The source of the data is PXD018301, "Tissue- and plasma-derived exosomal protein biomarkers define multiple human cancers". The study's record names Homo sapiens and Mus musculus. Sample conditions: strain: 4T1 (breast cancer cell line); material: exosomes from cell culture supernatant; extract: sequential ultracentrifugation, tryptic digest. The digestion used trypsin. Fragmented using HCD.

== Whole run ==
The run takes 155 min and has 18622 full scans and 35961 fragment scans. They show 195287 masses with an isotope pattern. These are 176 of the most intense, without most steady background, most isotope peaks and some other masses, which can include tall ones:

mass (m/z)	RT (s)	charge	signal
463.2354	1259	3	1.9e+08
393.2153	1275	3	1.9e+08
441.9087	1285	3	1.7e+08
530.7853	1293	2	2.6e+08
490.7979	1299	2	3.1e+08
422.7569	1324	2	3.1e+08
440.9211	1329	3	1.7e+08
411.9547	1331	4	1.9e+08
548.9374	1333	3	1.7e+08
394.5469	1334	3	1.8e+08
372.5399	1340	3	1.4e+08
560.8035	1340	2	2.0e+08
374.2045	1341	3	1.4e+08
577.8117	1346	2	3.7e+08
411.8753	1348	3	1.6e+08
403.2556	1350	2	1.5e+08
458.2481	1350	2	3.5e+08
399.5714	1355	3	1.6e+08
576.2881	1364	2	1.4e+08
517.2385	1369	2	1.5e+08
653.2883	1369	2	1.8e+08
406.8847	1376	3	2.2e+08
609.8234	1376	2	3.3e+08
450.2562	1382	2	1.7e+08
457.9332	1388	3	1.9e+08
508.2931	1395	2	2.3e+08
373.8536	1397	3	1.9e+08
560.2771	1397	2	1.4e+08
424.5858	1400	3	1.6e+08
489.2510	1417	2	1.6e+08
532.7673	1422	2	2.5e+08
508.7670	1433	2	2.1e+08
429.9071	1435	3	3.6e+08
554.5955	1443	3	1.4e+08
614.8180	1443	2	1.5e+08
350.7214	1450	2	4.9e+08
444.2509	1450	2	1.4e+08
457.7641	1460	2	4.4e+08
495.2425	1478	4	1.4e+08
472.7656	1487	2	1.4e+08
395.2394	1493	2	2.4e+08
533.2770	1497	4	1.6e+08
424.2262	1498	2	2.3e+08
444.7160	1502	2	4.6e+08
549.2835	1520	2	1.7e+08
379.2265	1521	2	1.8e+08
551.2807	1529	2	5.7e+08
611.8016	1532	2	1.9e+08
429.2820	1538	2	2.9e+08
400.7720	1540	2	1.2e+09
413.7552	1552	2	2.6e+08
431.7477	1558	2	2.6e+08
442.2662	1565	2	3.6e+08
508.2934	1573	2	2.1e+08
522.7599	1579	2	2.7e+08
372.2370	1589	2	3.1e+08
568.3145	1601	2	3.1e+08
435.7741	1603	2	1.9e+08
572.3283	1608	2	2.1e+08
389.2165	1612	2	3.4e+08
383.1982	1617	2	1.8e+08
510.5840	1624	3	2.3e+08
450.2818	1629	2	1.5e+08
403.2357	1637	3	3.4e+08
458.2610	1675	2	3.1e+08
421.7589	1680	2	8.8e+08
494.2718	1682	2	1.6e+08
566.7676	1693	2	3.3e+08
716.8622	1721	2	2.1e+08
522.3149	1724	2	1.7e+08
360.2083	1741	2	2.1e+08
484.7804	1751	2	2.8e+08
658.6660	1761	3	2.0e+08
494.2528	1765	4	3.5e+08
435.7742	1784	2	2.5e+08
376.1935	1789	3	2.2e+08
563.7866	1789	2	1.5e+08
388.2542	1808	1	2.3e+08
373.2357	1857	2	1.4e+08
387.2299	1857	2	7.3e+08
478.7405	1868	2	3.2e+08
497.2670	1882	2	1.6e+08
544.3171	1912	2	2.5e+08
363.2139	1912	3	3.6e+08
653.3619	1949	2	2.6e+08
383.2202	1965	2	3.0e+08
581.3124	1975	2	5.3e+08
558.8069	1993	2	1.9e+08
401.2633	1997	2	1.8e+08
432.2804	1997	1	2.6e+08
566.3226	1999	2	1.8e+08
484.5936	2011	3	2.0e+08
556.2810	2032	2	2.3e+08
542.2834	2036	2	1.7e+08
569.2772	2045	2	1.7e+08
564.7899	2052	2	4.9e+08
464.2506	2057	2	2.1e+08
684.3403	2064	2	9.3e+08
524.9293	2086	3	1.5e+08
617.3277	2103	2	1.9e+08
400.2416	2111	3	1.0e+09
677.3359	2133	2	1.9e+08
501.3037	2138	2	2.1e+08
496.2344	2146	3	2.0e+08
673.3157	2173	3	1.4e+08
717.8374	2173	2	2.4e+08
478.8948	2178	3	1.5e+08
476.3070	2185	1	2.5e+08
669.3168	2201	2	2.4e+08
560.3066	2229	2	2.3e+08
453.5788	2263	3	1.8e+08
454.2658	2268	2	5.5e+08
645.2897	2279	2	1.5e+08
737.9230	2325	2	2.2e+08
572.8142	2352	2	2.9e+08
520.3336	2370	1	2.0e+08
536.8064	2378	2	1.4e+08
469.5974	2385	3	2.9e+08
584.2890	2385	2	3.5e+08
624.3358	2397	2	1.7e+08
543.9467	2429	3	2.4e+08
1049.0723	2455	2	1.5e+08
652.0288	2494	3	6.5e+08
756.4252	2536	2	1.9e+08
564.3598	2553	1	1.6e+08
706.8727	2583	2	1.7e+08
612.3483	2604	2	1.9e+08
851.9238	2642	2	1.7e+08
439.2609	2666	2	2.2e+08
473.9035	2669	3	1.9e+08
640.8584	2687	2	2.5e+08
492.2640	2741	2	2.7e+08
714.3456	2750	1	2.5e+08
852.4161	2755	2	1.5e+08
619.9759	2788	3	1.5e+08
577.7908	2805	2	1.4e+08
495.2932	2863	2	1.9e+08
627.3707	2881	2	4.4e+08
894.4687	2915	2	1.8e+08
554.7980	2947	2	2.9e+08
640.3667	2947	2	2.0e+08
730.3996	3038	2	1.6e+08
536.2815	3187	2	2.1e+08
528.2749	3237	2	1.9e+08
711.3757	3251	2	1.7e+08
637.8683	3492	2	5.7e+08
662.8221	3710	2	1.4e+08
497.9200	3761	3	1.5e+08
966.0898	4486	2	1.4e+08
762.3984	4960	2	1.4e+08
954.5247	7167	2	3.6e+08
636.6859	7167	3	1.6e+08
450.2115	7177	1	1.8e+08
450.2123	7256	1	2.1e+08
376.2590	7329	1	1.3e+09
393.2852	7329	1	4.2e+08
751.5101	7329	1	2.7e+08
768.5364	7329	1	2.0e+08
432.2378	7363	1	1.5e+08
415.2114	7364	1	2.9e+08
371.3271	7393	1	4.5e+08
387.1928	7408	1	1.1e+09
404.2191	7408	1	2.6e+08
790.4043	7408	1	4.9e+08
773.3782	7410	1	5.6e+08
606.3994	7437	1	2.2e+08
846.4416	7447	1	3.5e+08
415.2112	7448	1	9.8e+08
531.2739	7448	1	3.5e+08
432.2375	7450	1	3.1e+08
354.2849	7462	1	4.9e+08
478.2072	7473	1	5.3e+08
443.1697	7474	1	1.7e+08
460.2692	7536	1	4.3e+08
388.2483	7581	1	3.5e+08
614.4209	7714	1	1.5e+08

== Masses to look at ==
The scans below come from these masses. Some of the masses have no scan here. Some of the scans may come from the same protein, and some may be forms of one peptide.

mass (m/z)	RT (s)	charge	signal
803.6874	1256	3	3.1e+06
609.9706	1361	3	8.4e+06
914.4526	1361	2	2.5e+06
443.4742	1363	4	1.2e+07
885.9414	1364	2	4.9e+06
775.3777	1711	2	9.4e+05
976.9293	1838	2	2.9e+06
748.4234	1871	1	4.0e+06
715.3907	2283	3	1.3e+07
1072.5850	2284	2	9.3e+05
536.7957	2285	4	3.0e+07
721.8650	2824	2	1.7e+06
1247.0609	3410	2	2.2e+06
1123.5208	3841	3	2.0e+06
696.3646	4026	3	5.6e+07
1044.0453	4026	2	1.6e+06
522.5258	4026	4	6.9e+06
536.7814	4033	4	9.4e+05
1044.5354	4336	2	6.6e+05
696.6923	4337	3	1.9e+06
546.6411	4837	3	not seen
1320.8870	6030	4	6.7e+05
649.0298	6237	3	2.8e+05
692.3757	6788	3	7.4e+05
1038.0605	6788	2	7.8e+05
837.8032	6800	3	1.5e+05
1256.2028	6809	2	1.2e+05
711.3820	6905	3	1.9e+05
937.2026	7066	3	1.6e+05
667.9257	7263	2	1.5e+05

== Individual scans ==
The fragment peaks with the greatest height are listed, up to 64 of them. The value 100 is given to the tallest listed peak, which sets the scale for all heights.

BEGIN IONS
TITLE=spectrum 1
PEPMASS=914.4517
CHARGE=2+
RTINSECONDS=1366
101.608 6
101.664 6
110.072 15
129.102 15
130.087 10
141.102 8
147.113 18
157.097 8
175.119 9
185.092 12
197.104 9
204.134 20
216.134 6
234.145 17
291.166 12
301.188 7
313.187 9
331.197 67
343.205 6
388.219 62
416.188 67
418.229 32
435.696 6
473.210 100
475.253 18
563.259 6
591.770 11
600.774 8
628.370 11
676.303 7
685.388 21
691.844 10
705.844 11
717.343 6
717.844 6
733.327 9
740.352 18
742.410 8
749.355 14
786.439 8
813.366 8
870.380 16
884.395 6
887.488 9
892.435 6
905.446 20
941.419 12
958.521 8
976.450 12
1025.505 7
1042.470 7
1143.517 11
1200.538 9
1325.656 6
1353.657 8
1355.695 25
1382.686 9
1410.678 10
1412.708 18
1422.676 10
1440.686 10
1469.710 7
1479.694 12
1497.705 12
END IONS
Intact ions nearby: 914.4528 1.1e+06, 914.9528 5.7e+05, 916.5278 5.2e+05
Peptide: GRSD[Carbamidomethyl]PYHATTGPLSPSK - 35% or GRSDPYH[Carbamidomethyl]ATTGPLSPSK - 30% or other - 35%
Positional isomers that this scan does not fully resolve.
Protein: Gap junction alpha-1 protein (Gja1, P23242), if the peptide is right
Ions assigned for the leading candidate:
  110.072 immonium H
  129.102 y1-H2O
  130.087 y1-NH3
  147.113 y1
  157.097 internal-SP-CO
  185.092 internal-SP
  197.104 b2-NH3
  216.134 y2-H2O
  234.145 y2
  313.187 y3-H2O
  331.197 y3
  416.188 internal-RSD[Carbamidomethyl]
  418.229 y4
  473.210 b4
  563.259 b10-H2O++
  591.770 b11-H2O++
  600.774 b11++
  628.370 y6
  685.388 y7
  705.844 b13++
  733.327 b6
  740.352 b14-H2O++
  749.355 b14++
  786.439 y8
  870.380 b7
  887.488 y9
  905.446 parent-H2O++
  941.419 b8
  958.521 y10
  1042.470 b9
  1143.517 b10
  1200.538 b11
  1355.695 y13
  1382.686 a13
  1410.678 b13
  1469.710 a14
  1479.694 b14-H2O
  1497.705 b14

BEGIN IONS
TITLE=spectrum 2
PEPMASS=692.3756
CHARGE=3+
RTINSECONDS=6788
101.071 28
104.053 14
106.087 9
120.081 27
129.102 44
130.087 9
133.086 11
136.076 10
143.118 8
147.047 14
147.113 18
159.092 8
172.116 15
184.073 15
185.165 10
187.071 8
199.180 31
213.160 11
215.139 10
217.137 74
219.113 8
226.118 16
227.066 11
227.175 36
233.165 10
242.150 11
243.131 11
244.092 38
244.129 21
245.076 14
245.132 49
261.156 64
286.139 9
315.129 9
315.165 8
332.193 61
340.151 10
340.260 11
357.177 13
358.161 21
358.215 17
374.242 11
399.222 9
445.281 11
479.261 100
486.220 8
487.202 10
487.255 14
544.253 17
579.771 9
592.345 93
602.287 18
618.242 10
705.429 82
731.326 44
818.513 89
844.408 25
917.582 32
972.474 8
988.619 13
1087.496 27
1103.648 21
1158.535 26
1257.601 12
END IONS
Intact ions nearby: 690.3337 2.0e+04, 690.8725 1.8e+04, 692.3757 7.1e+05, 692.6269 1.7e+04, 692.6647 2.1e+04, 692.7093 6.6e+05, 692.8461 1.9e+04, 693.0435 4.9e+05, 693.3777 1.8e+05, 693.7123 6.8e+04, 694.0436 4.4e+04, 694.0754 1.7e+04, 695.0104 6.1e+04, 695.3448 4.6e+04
Peptide: MLLEDELQDAVLLLFANK - 99%
Protein: ADP-ribosylation factor 4 (Arf4, P61750)
Ions assigned:
  101.071 immonium Q
  104.053 immonium M
  120.081 immonium F
  129.102 y1-H2O
  130.087 y1-NH3
  147.113 y1
  185.165 internal-VL-CO
  187.071 internal-DA
  199.180 internal-LL-CO
  213.160 internal-VL
  217.137 a2
  219.113 internal-FA
  227.066 internal-ED-H2O
  227.175 internal-LL
  242.150 internal-LQ
  244.092 internal-QD
  244.129 y2-NH3
  245.076 internal-ED
  245.132 b2
  261.156 y2
  286.139 internal-DAV
  315.129 internal-QDA
  315.165 y3-NH3
  332.193 y3
  340.151 internal-LED-H2O
  340.260 internal-LLL
  357.177 internal-LQD
  358.161 internal-LED
  358.215 b3
  374.242 internal-LLF
  399.222 internal-DAVL
  445.281 internal-LLFA
  479.261 y4
  486.220 internal-DELQ
  487.202 internal-LEDE
  487.255 b4
  592.345 y5
  602.287 b5
  705.429 y6
  731.326 b6
  818.513 y7
  844.408 b7
  917.582 y8
  972.474 b8
  988.619 y9
  1087.496 b9
  1103.648 y10
  1158.535 b10
  1257.601 b11

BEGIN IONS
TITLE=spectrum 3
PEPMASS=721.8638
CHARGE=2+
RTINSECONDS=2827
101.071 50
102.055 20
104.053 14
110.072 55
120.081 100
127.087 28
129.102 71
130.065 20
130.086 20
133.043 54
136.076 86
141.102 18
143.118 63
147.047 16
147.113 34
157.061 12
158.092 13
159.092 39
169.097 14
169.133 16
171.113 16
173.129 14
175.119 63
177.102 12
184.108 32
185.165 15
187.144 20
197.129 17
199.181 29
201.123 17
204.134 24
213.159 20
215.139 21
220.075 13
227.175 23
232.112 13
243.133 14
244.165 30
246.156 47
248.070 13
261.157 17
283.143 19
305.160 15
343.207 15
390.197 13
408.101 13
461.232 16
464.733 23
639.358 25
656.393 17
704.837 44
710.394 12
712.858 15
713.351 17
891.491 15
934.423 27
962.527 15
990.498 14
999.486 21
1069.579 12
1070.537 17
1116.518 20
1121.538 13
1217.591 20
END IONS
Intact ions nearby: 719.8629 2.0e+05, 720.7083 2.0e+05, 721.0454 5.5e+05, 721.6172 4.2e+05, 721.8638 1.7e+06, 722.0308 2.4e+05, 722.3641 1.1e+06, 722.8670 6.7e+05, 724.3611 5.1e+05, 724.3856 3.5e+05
Peptide: unassigned

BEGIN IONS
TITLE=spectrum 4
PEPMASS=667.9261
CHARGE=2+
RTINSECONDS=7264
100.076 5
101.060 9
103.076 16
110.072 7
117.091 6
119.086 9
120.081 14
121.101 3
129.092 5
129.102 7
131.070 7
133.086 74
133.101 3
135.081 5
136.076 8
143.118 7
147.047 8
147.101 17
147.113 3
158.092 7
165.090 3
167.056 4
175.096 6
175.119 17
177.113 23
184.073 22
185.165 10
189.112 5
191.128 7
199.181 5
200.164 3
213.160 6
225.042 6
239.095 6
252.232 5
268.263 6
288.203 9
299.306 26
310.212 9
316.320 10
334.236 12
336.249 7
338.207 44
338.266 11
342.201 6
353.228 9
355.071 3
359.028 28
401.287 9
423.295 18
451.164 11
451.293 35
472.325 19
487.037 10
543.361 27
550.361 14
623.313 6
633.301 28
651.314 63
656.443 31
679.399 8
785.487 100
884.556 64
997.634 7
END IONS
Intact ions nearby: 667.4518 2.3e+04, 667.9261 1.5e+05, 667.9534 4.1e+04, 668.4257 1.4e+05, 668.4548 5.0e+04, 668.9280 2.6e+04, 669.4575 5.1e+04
Peptide: [Gln->pyro-Glu]-QLLLVELAALLR - 99%
Protein: Tumor necrosis factor alpha-induced protein 2 (Tnfaip2, Q61333)
Ions assigned:
  158.092 y1-NH3
  175.119 y1
  185.165 internal-LV-CO
  213.160 internal-LV
  288.203 y2
  310.212 a3
  338.207 b3
  342.201 internal-LVE
  401.287 y3
  423.295 a4
  451.293 b4
  472.325 y4
  543.361 y5
  550.361 b5
  656.443 y6
  679.399 b6
  785.487 y7
  884.556 y8
  997.634 y9

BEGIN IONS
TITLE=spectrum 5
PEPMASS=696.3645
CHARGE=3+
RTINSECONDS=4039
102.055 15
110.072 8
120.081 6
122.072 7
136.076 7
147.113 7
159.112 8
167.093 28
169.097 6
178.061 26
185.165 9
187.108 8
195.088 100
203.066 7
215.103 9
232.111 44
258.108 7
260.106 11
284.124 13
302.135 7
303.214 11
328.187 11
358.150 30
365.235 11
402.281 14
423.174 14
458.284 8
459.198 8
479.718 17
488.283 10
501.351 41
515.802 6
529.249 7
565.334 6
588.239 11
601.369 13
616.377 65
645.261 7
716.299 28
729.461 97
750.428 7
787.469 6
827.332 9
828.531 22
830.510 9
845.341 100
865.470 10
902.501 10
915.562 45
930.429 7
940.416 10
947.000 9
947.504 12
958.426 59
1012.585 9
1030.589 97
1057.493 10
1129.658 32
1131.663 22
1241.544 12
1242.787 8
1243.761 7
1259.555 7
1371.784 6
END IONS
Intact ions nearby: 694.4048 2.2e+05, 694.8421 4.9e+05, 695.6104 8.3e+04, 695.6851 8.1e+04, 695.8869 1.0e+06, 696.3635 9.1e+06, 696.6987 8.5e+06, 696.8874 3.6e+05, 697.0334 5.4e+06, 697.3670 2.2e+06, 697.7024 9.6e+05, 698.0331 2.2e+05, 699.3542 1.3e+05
Peptide: GHYTEGAELVDSVLDVVRK - 99%
Protein: Tubulin beta-5 chain (Tubb5, P99024) (or a close relative)
Ions assigned:
  102.055 immonium E
  110.072 immonium H
  136.076 immonium Y
  147.113 y1
  159.112 internal-SV-CO
  167.093 a2
  169.097 internal-SV-H2O
  187.108 internal-SV
  195.088 b2
  203.066 internal-DS
  215.103 internal-VD
  258.108 internal-EGA
  284.124 internal-VDS-H2O
  302.135 internal-VDS
  303.214 y2
  328.187 internal-LVD
  358.150 b3
  365.235 y6++
  402.281 y3
  423.174 b8++
  458.284 y8++
  459.198 b4
  479.718 b9++
  501.351 y4
  515.802 y9++
  529.249 b10++
  565.334 y10++
  588.239 b5
  616.377 y5
  645.261 b6
  716.299 b7
  729.461 y6
  750.428 y14++
  827.332 b8-H2O
  828.531 y7
  845.341 b8
  865.470 y16++
  915.562 y8
  930.429 a9
  940.416 b9-H2O
  947.000 y17++
  947.504 y17++ 13C
  958.426 b9
  1012.585 y9-H2O
  1030.589 y9
  1057.493 b10
  1129.658 y10
  1241.544 b12-H2O
  1259.555 b12
  1371.784 y12

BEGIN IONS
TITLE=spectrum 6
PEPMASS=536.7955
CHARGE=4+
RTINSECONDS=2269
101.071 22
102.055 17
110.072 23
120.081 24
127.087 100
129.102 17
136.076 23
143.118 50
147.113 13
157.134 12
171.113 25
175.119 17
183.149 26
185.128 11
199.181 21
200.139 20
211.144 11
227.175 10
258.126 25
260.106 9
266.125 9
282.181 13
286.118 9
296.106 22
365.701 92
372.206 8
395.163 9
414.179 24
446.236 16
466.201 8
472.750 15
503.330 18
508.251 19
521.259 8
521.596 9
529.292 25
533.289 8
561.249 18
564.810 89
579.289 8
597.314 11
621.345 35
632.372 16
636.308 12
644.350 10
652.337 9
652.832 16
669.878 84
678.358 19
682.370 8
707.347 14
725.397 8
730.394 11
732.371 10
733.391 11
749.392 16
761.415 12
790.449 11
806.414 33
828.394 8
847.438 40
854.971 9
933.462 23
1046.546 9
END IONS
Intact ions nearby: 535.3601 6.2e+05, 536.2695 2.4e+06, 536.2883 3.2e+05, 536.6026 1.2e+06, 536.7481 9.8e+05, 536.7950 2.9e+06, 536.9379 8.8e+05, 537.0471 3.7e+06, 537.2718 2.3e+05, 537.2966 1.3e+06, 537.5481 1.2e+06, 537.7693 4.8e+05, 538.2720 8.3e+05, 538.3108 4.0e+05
Peptide: VAAGHELQPLAIVDQRPSSR - 99%
Protein: Gap junction alpha-1 protein (Gja1, P23242)
Ions assigned:
  101.071 immonium Q
  102.055 immonium E
  110.072 immonium H
  143.118 a2
  157.134 internal-LA-CO
  171.113 b2
  175.119 y1
  183.149 internal-PL-CO
  185.128 internal-LA
  211.144 internal-PL
  266.125 internal-AGH
  282.181 internal-PLA
  365.701 y6++
  446.236 y4
  472.750 y8++
  508.251 internal-HELQ
  529.292 y9++
  564.810 y10++
  669.878 y12++
  678.358 b7
  682.370 y19+++
  725.397 y13-NH3++
  730.394 y6
  790.449 y14++
  806.414 b8
  828.394 y7-NH3
  854.971 y15++

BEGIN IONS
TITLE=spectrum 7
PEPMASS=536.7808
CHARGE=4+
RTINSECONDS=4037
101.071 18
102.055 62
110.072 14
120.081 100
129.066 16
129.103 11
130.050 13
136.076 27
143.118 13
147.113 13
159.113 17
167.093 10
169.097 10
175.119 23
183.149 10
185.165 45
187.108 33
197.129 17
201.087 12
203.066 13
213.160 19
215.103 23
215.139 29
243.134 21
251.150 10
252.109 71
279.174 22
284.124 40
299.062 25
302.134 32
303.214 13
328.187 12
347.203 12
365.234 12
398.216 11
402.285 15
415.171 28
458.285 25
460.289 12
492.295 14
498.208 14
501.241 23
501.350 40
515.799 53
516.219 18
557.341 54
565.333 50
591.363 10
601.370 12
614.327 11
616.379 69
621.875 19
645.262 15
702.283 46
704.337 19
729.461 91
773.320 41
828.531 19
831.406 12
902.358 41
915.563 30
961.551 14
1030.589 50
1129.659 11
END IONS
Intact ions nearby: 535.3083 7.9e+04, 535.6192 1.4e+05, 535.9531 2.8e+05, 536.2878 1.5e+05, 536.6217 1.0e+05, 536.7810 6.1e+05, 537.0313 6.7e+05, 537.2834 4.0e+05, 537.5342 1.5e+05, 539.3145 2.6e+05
Relative to scan 5, the neutral mass is about 57.02 Da heavier. The peaks in common include that scan's y6++, y7, y8, y8++, y9, y9++, y10 and y10++. Shifted by that mass: that scan's b2 to 252.109, b3 to 415.171, b4 to 516.219, b5 to 645.262, b6 to 702.283.
Peptide: [Carbamidomethyl]-GHYTEGAELVDSVLDVVRK - 50% or GH[Carbamidomethyl]YTEGAELVDSVLDVVRK - 20% or other - 30%
Positional isomers that this scan does not fully resolve.
Protein: Tubulin beta-5 chain (Tubb5, P99024) (or a close relative), if the peptide is right
Ions assigned for the leading candidate:
  101.071 internal-GA-CO
  102.055 immonium E
  110.072 immonium H
  129.066 internal-GA
  129.103 y1-H2O
  136.076 immonium Y
  147.113 y1
  159.113 internal-SV-CO
  169.097 internal-SV-H2O
  185.165 internal-LV-CO
  187.108 internal-SV
  201.087 internal-AE
  203.066 internal-DS
  213.160 internal-LV
  215.103 internal-VD
  215.139 internal-EL-CO
  243.134 internal-EL
  252.109 b2
  284.124 internal-VDS-H2O
  302.134 internal-VDS
  303.214 y2
  328.187 internal-LVD
  365.234 y6++
  402.285 y3
  415.171 b3
  458.285 y8++
  498.208 b4-H2O
  501.350 y4
  515.799 y9++
  516.219 b4
  565.333 y10++
  616.379 y5
  621.875 y11++
  645.262 b5
  702.283 b6
  729.461 y6
  773.320 b7
  828.531 y7
  902.358 b8
  915.563 y8
  1030.589 y9
  1129.659 y10

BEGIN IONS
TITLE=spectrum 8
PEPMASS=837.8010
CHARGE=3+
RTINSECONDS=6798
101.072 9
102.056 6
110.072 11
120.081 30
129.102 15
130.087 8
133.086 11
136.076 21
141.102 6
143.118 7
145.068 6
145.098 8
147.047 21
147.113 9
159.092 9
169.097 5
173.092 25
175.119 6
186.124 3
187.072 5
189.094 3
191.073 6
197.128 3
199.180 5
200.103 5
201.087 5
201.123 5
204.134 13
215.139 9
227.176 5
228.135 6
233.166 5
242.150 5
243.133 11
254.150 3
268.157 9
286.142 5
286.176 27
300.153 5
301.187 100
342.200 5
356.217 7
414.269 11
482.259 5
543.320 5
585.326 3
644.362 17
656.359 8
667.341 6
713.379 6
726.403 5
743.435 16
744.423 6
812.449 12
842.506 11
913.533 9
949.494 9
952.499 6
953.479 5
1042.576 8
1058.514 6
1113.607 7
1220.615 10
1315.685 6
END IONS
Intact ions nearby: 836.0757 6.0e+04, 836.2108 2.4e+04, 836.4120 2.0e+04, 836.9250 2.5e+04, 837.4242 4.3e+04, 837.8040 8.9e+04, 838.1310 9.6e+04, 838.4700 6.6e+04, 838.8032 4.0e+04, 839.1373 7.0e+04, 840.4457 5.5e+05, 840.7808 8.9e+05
Peptide: no reliable match

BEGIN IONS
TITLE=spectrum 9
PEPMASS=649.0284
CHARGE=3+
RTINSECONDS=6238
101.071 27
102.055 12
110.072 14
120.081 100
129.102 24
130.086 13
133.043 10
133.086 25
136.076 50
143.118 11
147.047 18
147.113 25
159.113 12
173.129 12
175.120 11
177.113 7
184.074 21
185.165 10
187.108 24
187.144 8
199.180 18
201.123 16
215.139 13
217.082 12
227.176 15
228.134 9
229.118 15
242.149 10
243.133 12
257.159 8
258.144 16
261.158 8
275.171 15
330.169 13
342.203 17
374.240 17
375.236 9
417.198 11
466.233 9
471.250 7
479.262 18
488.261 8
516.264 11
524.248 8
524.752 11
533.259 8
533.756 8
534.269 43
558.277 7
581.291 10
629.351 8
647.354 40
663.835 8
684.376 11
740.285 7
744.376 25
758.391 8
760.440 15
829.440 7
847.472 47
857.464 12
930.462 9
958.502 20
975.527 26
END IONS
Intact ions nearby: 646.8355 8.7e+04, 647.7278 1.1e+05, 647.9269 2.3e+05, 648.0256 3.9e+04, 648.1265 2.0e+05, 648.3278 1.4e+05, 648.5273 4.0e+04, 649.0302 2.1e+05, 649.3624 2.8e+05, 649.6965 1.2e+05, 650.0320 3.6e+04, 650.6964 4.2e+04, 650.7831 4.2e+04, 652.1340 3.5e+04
Peptide: VSSELLDLLQSLLC[Carbamidomethyl]VQK - 99%
Protein: Citron Rho-interacting kinase (Cit, P49025)
Ions assigned:
  101.071 immonium Q
  102.055 immonium E
  129.102 y1-H2O
  130.086 y1-NH3
  133.043 immonium C(cam)
  147.113 y1
  159.113 a2
  187.108 b2
  257.159 y2-H2O
  258.144 y2-NH3
  275.171 y2
  330.169 internal-SEL
  342.203 internal-LLD
  374.240 y3
  417.198 internal-SSEL
  479.262 y8-H2O++
  516.264 b5
  534.269 y4
  629.351 b6
  647.354 y5
  744.376 b7
  760.440 y6
  847.472 y7
  857.464 b8
  958.502 y8-NH3
  975.527 y8

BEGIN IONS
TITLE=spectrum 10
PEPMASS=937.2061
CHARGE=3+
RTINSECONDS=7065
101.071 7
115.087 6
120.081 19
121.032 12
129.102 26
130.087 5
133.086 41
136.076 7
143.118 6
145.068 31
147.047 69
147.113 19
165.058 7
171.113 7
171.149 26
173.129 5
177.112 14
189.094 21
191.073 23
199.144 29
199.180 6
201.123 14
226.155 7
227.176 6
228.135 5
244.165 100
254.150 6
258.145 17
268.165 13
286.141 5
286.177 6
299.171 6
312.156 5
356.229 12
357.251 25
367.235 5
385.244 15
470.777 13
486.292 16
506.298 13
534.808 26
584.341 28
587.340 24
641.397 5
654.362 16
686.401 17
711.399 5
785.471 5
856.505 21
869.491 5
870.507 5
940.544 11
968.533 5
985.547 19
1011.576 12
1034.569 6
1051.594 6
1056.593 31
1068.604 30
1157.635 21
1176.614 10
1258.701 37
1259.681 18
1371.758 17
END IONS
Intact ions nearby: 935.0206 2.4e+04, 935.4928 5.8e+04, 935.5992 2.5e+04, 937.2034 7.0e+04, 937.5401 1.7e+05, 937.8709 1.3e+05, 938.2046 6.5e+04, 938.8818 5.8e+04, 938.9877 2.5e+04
Peptide: VVR[Deamidated]TALLDAAGVASLLTTAEAVVTEIPK - 90%
Protein: 60 kDa heat shock protein, mitochondrial (Hspd1, P63038)
Ions assigned:
  129.102 y1-H2O
  130.087 y1-NH3
  143.118 internal-VA-CO
  147.113 y1
  171.113 internal-VA
  171.149 a2
  173.129 internal-SL-CO
  199.144 b2
  199.180 internal-LL-CO
  201.123 internal-SL
  226.155 y2-H2O
  227.176 internal-LL
  228.135 internal-AGV
  244.165 y2
  258.145 internal-VAS
  268.165 internal-TAL-H2O
  286.177 internal-TAL
  299.171 internal-AAGV
  356.229 b3
  357.251 y3
  385.244 internal-ASLL
  470.777 b9++
  486.292 y4
  506.298 b10++
  534.808 b11++
  584.341 b12++
  587.340 y5
  641.397 b6
  654.362 b14-H2O++
  686.401 y6
  711.399 b15-NH3++
  785.471 y7
  856.505 y8
  940.544 b9
  968.533 y9-NH3
  985.547 y9
  1011.576 b10
  1056.593 y10
  1068.604 b11
  1157.635 y11
  1258.701 y12
  1371.758 y13

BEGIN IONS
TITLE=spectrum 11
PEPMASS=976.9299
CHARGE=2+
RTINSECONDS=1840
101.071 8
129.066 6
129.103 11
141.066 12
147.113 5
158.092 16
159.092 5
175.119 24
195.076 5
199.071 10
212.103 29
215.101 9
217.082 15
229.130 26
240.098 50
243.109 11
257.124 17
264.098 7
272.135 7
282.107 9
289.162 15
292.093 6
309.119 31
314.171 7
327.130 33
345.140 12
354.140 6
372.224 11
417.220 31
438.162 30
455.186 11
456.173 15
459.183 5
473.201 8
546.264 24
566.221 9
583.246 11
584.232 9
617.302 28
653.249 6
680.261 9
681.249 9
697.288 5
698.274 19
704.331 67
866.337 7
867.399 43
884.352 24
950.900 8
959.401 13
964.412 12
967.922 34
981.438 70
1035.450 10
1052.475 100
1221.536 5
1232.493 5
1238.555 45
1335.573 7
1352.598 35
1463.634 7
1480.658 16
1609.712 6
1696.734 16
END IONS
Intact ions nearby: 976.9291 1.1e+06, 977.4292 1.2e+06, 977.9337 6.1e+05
Peptide: no confident match

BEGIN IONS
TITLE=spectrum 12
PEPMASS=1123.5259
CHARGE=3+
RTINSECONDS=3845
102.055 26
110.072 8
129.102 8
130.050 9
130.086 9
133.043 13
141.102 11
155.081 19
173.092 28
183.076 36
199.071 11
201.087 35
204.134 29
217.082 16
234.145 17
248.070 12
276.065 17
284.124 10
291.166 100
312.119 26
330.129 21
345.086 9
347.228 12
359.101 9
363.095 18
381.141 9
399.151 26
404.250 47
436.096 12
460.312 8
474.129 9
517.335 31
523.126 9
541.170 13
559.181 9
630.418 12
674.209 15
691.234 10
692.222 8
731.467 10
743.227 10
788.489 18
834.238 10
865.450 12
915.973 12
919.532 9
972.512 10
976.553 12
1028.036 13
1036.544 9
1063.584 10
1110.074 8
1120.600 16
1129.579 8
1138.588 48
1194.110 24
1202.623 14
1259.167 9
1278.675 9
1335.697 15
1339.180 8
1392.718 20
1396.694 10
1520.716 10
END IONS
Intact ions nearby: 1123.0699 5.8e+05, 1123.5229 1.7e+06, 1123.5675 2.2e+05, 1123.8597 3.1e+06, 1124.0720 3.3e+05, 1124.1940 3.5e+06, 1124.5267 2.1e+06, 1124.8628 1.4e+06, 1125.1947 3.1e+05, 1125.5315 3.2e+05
Peptide: none found

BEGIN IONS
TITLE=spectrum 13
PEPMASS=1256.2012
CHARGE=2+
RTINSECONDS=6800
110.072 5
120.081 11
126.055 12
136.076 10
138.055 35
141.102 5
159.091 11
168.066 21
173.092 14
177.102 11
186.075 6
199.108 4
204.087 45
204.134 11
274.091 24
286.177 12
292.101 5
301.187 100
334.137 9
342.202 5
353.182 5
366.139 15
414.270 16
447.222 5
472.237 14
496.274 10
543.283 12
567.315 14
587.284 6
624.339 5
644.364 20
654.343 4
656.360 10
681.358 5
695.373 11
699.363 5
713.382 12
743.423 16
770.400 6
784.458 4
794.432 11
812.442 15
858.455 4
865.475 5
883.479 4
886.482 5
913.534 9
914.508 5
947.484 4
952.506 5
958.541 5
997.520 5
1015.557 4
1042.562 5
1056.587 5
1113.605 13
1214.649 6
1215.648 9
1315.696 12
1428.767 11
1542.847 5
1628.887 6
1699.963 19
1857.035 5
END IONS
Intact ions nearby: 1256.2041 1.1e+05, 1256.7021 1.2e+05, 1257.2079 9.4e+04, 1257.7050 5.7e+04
Peptide: no confident match

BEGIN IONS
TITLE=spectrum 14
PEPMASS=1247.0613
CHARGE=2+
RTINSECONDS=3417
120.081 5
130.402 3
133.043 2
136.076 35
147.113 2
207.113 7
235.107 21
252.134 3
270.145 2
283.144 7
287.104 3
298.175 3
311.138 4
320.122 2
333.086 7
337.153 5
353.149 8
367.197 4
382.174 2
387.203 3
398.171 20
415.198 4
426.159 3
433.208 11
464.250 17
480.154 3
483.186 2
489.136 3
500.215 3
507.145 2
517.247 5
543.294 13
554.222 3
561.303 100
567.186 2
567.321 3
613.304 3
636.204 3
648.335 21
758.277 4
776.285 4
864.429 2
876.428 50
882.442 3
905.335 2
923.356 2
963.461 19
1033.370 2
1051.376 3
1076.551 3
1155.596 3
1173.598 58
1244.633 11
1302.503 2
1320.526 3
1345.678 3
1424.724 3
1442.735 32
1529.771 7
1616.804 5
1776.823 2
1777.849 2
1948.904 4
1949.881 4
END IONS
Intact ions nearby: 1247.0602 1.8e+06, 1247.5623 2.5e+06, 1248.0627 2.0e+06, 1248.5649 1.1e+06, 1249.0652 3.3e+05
Peptide: YAYFN[Deamidated]GC[Carbamidomethyl]SSPTAPLSPMSPPGYK - 95%
Protein: Gap junction alpha-1 protein (Gja1, P23242)
Ions assigned:
  120.081 immonium F
  133.043 immonium C(cam)
  136.076 immonium Y
  147.113 y1
  207.113 a2
  235.107 b2
  252.134 internal-PPG
  270.145 internal-PTA
  283.144 internal-YF-CO
  298.175 internal-PLS
  311.138 internal-YF
  320.122 internal-FN[Deamidated]G
  333.086 internal-N[Deamidated]GC[Carbamidomethyl]
  367.197 y3
  382.174 internal-AYF
  398.171 b3
  415.198 internal-PPGY
  464.250 y4
  480.154 internal-FN[Deamidated]GC[Carbamidomethyl]
  483.186 internal-YFN[Deamidated]G
  561.303 y5
  613.304 internal-PLSPMS
  648.335 y6
  876.428 y8
  963.461 y9
  1033.370 b9-H2O
  1051.376 b9
  1076.551 y10
  1155.596 y11-H2O
  1173.598 y11
  1244.633 y12
  1302.503 b12-H2O
  1320.526 b12
  1345.678 y13
  1424.724 y14-H2O
  1442.735 y14
  1529.771 y15
  1616.804 y16
  1776.823 y17

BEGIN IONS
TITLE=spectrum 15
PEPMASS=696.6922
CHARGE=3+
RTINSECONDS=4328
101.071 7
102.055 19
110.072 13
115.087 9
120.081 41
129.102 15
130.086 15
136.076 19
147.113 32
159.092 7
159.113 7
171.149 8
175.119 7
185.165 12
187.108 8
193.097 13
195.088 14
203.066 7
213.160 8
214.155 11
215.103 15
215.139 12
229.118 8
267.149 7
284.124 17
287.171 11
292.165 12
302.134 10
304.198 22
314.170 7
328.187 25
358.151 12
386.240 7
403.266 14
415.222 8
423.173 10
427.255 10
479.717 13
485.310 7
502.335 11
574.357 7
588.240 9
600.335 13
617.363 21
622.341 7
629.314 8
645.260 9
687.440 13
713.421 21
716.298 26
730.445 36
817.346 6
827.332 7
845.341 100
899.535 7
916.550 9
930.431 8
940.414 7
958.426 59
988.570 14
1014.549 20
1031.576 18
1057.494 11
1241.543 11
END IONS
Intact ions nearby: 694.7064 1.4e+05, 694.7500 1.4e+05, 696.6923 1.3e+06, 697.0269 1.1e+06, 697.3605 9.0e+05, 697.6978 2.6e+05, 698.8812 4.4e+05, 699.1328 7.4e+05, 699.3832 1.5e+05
Relative to scan 5, the neutral mass is about 0.98 Da heavier. Recurring here: that scan's b6, b7, b8, b8++, b9, b9++, b10 and y1. Moved by the same mass: that scan's y2 to 304.198, y3 to 403.266, y4 to 502.335, y5 to 617.363, y6 to 730.445.
Peptide: GHYTEGAELVDSVLDVVR[Deamidated]K - 90%
Protein: Tubulin beta-5 chain (Tubb5, P99024) (or a close relative)
Ions assigned:
  102.055 immonium E
  110.072 immonium H
  129.102 y1-H2O
  130.086 y1-NH3
  136.076 immonium Y
  147.113 y1
  159.113 internal-SV-CO
  185.165 internal-LV-CO
  187.108 internal-SV
  195.088 b2
  203.066 internal-DS
  213.160 internal-LV
  215.103 internal-VD
  229.118 internal-LD
  284.124 internal-VDS-H2O
  287.171 y2-NH3
  302.134 internal-VDS
  304.198 y2
  314.170 internal-AEL
  328.187 internal-LVD
  358.151 b3
  386.240 y3-NH3
  403.266 y3
  415.222 internal-LVDS
  423.173 b8++
  427.255 internal-VLDV
  479.717 b9++
  485.310 y4-NH3
  502.335 y4
  588.240 b5
  600.335 y5-NH3
  617.363 y5
  645.260 b6
  713.421 y6-NH3
  716.298 b7
  730.445 y6
  817.346 a8
  827.332 b8-H2O
  845.341 b8
  916.550 y8
  930.431 a9
  940.414 b9-H2O
  958.426 b9
  1014.549 y9-NH3
  1031.576 y9
  1057.494 b10
  1241.543 b12-H2O

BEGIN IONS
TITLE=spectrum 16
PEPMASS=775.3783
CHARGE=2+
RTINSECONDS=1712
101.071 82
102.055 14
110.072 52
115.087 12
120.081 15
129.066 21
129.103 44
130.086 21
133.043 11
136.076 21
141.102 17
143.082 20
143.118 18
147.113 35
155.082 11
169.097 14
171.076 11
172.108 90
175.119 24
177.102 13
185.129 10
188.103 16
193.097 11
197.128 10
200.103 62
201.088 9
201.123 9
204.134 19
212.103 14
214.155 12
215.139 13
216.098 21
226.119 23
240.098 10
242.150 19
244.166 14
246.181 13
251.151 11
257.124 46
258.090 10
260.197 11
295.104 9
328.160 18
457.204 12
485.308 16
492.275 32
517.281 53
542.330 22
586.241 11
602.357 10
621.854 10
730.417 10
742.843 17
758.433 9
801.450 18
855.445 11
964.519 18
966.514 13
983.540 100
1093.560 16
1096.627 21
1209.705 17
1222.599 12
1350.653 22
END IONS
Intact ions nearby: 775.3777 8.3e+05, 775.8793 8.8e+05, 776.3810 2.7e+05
Peptide: [Carbamidomethyl]-AAGAEEYAQQEVVK - 85% or other - 15%
Protein: 2',3'-cyclic-nucleotide 3'-phosphodiesterase (Cnp, P16330)
Ions assigned:
  101.071 a1
  102.055 immonium E
  129.066 b1
  129.103 y1-H2O
  130.086 y1-NH3
  136.076 immonium Y
  147.113 y1
  172.108 a2
  200.103 b2
  246.181 y2
  257.124 b3
  328.160 b4
  457.204 b5
  586.241 b6
  602.357 y5
  730.417 y6
  801.450 y7
  964.519 y8
  1093.560 y9
  1222.599 y10
  1350.653 y12

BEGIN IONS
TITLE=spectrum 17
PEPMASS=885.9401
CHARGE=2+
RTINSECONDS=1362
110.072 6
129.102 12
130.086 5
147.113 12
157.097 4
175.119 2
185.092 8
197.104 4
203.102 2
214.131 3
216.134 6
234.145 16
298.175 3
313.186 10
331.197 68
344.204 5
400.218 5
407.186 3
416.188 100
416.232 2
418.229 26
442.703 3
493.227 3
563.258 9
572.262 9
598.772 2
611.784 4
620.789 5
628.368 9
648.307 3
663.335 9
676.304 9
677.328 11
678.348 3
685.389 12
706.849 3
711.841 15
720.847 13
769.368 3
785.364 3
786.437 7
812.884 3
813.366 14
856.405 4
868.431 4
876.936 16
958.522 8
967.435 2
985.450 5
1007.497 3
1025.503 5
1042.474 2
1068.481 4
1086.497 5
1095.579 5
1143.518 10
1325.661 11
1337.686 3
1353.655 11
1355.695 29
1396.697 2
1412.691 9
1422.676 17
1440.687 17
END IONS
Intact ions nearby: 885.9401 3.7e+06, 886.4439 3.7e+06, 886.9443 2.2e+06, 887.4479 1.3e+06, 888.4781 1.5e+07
Peptide: GRSDPYHATTGPLSPSK - 99%
Protein: Gap junction alpha-1 protein (Gja1, P23242)
Ions assigned:
  110.072 immonium H
  129.102 y1-H2O
  130.086 y1-NH3
  147.113 y1
  157.097 internal-SP-CO
  185.092 internal-SP
  197.104 b2-NH3
  203.102 internal-TT
  214.131 b2
  216.134 y2-H2O
  234.145 y2
  298.175 internal-PLS
  313.186 y3-H2O
  331.197 y3
  400.218 y4-H2O
  416.188 b4
  418.229 y4
  442.703 b8++
  493.227 b9++
  563.258 b11-H2O++
  572.262 b11++
  611.784 b12-H2O++
  620.789 b12++
  628.368 y6
  648.307 a6
  676.304 b6
  677.328 b13++
  678.348 y13++
  685.389 y7
  711.841 b14-H2O++
  720.847 b14++
  769.368 b15++
  785.364 a7
  786.437 y8
  812.884 b16++
  813.366 b7
  876.936 parent-H2O++
  958.522 y10
  967.435 b9-H2O
  985.450 b9
  1068.481 b10-H2O
  1086.497 b10
  1095.579 y11
  1143.518 b11
  1325.661 a13
  1337.686 y13-H2O
  1353.655 b13
  1355.695 y13
  1412.691 a14
  1422.676 b14-H2O
  1440.687 b14

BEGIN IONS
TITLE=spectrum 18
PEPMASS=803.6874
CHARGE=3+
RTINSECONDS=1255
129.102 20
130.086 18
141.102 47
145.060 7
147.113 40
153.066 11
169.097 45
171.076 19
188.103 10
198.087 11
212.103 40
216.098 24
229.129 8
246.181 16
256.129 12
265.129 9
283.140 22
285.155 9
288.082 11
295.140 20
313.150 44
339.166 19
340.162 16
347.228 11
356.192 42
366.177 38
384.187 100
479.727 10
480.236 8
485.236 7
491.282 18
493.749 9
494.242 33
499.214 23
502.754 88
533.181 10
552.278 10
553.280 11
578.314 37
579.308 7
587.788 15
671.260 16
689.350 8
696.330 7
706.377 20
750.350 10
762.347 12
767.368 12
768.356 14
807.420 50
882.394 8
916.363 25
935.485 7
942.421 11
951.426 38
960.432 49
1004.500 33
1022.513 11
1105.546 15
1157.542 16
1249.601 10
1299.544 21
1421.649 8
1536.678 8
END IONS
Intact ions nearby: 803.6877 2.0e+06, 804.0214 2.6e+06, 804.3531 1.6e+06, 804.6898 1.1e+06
Peptide: unidentified

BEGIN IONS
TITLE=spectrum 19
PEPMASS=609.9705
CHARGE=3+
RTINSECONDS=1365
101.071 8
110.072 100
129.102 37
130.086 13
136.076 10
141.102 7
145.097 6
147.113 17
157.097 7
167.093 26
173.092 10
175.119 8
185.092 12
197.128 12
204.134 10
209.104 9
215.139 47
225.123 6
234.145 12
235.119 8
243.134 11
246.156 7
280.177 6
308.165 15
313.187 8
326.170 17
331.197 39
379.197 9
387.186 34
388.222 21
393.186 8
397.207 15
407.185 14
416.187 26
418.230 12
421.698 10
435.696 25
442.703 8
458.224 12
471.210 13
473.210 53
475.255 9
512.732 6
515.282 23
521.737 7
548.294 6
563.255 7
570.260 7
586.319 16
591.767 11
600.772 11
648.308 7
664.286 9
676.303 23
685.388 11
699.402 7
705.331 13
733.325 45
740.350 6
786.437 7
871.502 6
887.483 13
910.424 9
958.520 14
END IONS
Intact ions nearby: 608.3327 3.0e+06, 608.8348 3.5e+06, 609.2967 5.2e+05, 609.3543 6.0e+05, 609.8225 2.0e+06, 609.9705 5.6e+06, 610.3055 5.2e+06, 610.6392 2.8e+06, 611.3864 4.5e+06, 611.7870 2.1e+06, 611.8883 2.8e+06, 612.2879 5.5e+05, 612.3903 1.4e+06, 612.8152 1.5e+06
Relative to scan 17, this peptide measures about 57.02 Da heavier. Recurring here: that scan's y1, y2, y3, y4, y7, y8 and y10. Moved by the same mass, divided by the ion's charge: that scan's b4 to 473.210, b6 to 733.325, b8++ to 471.210, b9++ to 521.737, b11++ to 600.772.
Peptide: [Carbamidomethyl]-GRSDPYHATTGPLSPSK - 50% or GRSD[Carbamidomethyl]PYHATTGPLSPSK - 15% or other - 35%
Positional isomers that this scan does not fully resolve.
Protein: Gap junction alpha-1 protein (Gja1, P23242), if the peptide is right
Ions assigned for the leading candidate:
  110.072 immonium H
  129.102 y1-H2O
  130.086 y1-NH3
  136.076 immonium Y
  145.097 internal-AT-CO
  147.113 y1
  157.097 y3-H2O++
  173.092 internal-AT
  185.092 internal-SP
  209.104 internal-HA
  234.145 y2
  313.187 y3-H2O
  331.197 y3
  418.230 y4
  435.696 b7++
  471.210 b8++
  473.210 b4
  512.732 b9-H2O++
  521.737 b9++
  548.294 y11++
  563.255 b10-H2O++
  570.260 b5
  591.767 b11-H2O++
  600.772 b11++
  685.388 y7
  705.331 a6
  733.325 b6
  740.350 b14-H2O++
  786.437 y8
  887.483 y9
  958.520 y10

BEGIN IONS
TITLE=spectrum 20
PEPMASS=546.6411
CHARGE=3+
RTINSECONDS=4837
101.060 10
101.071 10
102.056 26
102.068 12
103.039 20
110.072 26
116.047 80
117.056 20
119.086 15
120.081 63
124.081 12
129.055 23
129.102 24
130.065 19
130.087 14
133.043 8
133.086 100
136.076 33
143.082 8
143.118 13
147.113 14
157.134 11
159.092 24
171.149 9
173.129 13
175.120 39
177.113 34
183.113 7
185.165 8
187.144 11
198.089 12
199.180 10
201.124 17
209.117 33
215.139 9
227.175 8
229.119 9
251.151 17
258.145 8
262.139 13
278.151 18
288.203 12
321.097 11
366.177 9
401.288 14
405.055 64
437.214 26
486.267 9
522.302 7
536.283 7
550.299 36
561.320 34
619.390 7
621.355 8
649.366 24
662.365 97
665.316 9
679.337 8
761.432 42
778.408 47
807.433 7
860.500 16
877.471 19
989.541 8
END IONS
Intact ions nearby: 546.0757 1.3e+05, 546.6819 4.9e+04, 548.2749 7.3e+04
Peptide: LHDAIVEVVTC[Carbamidomethyl]LLR - 99%
Protein: Dynamin-1-like protein (Dnm1l, Q8K1M6)
Ions assigned:
  102.056 immonium E
  110.072 immonium H
  133.043 immonium C(cam)
  175.120 y1
  251.151 b2
  288.203 y2
  366.177 b3
  401.288 y3
  437.214 b4
  486.267 y8-H2O++
  522.302 a5
  550.299 b5
  561.320 y4
  649.366 b6
  662.365 y5
  761.432 y6
  778.408 b7
  860.500 y7
  877.471 b8
  989.541 y8

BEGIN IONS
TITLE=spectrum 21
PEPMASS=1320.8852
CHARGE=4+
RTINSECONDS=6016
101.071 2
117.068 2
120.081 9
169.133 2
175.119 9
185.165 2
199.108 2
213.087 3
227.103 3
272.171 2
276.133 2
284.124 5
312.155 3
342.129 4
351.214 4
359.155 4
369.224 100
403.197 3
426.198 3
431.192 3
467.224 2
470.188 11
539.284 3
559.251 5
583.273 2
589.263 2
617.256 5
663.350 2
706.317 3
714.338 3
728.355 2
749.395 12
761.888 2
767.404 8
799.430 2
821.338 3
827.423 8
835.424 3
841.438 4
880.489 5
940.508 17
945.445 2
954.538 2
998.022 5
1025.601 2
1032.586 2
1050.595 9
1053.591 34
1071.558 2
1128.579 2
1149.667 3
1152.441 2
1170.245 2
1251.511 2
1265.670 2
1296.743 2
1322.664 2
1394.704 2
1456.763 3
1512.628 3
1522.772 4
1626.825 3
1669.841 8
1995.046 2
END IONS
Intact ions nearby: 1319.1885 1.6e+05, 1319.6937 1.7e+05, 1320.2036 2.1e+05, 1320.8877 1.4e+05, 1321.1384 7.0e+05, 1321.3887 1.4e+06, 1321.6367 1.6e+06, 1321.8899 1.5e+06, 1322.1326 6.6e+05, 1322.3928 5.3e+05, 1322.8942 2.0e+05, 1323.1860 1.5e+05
Peptide: unassigned

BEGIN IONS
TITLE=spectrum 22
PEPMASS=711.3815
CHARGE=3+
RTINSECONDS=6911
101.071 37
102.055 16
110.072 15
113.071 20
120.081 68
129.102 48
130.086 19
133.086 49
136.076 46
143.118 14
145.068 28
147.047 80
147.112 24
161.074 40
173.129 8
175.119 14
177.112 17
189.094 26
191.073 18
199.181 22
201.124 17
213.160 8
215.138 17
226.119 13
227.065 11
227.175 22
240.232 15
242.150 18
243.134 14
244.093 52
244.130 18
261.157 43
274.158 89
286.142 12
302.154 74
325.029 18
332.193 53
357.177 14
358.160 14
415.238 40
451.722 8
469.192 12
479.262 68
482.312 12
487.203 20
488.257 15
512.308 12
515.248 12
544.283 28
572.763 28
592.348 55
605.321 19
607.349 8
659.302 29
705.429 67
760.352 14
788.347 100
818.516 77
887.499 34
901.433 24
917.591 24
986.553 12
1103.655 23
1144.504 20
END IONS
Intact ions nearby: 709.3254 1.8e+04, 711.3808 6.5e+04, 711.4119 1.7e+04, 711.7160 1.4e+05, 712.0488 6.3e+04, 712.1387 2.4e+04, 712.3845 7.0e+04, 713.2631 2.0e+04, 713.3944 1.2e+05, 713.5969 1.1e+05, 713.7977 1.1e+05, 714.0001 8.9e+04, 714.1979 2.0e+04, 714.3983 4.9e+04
Relative to scan 2, this peptide measures about 57.02 Da heavier. The peaks in common include scan 2's y2, y3, y4, y5, y6, y7, y8 and y10. Moved by the same mass: scan 2's b2 to 302.154, b3 to 415.238, b4 to 544.283, b5 to 659.302, b6 to 788.347.
Peptide: [Carbamidomethyl]-MLLEDELQDAVLLLFANK - 60% or M[Carbamidomethyl]LLEDELQDAVLLLFANK - 15% or other - 25%
Positional isomers that this scan does not fully resolve.
Protein: ADP-ribosylation factor 4 (Arf4, P61750), if the peptide is right
Ions assigned for the leading candidate:
  101.071 immonium Q
  102.055 immonium E
  120.081 immonium F
  129.102 y1-H2O
  130.086 y1-NH3
  147.112 y1
  161.074 a1
  199.181 internal-LL-CO
  213.160 internal-VL
  215.138 internal-LE-CO
  227.175 internal-LL
  242.150 internal-LQ
  243.134 internal-LE
  244.093 internal-QD
  244.130 y2-NH3
  261.157 y2
  274.158 a2
  286.142 internal-DAV
  302.154 b2
  332.193 y3
  357.177 internal-LQD
  358.160 internal-LED
  415.238 b3
  479.262 y4
  487.203 internal-LEDE
  544.283 b4
  592.348 y5
  607.349 y11-H2O++
  659.302 b5
  705.429 y6
  760.352 a6
  788.347 b6
  818.516 y7
  901.433 b7
  917.591 y8
  1103.655 y10
  1144.504 b9

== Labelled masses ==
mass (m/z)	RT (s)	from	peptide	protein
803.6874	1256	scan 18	unlabelled	-
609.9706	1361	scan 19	[Carbamidomethyl]-GRSDPYHATTGPLSPSK (uncertain)	Gja1, if the peptide is right
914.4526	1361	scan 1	GRSD[Carbamidomethyl]PYHATTGPLSPSK (only a guess)	Gja1, if the peptide is right
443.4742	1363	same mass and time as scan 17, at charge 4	GRSDPYHATTGPLSPSK	Gja1
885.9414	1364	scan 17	GRSDPYHATTGPLSPSK	Gja1
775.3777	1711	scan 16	[Carbamidomethyl]-AAGAEEYAQQEVVK	Cnp
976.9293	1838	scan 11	unlabelled	-
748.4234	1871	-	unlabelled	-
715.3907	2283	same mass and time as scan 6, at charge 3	VAAGHELQPLAIVDQRPSSR	Gja1
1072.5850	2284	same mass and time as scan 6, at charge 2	VAAGHELQPLAIVDQRPSSR	Gja1
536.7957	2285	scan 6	VAAGHELQPLAIVDQRPSSR	Gja1
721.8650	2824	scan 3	unlabelled	-
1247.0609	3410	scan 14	YAYFN[Deamidated]GC[Carbamidomethyl]SSPTAPLSPMSPPGYK	Gja1
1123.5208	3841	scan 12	unlabelled	-
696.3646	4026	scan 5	GHYTEGAELVDSVLDVVRK	Tubb5 (or a close relative)
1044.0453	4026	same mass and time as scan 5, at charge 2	GHYTEGAELVDSVLDVVRK	Tubb5 (or a close relative)
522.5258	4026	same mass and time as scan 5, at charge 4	GHYTEGAELVDSVLDVVRK	Tubb5 (or a close relative)
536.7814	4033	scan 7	[Carbamidomethyl]-GHYTEGAELVDSVLDVVRK (uncertain)	Tubb5 (or a close relative), if the peptide is right
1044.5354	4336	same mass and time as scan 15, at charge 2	GHYTEGAELVDSVLDVVR[Deamidated]K	Tubb5 (or a close relative)
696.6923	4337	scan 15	GHYTEGAELVDSVLDVVR[Deamidated]K	Tubb5 (or a close relative)
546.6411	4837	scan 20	LHDAIVEVVTC[Carbamidomethyl]LLR	Dnm1l
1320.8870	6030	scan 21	unlabelled	-
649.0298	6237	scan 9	VSSELLDLLQSLLC[Carbamidomethyl]VQK	Cit
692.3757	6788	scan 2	MLLEDELQDAVLLLFANK	Arf4
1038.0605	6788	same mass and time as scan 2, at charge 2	MLLEDELQDAVLLLFANK	Arf4
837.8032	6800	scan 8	unlabelled	-
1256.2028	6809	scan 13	unlabelled	-
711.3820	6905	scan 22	[Carbamidomethyl]-MLLEDELQDAVLLLFANK (uncertain)	Arf4, if the peptide is right
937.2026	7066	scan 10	VVR[Deamidated]TALLDAAGVASLLTTAEAVVTEIPK	Hspd1
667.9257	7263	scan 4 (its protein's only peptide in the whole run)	[Gln->pyro-Glu]-QLLLVELAALLR	Tnfaip2 (rests on one peptide)

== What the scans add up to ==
- Scans 6, 14 and 17: 3 peptides of Gap junction alpha-1 protein (Gja1, P23242). These scans cover residues 242-258, 265-287 and 347-366 of its 382 residues. Scans 1 and 19 may belong here too.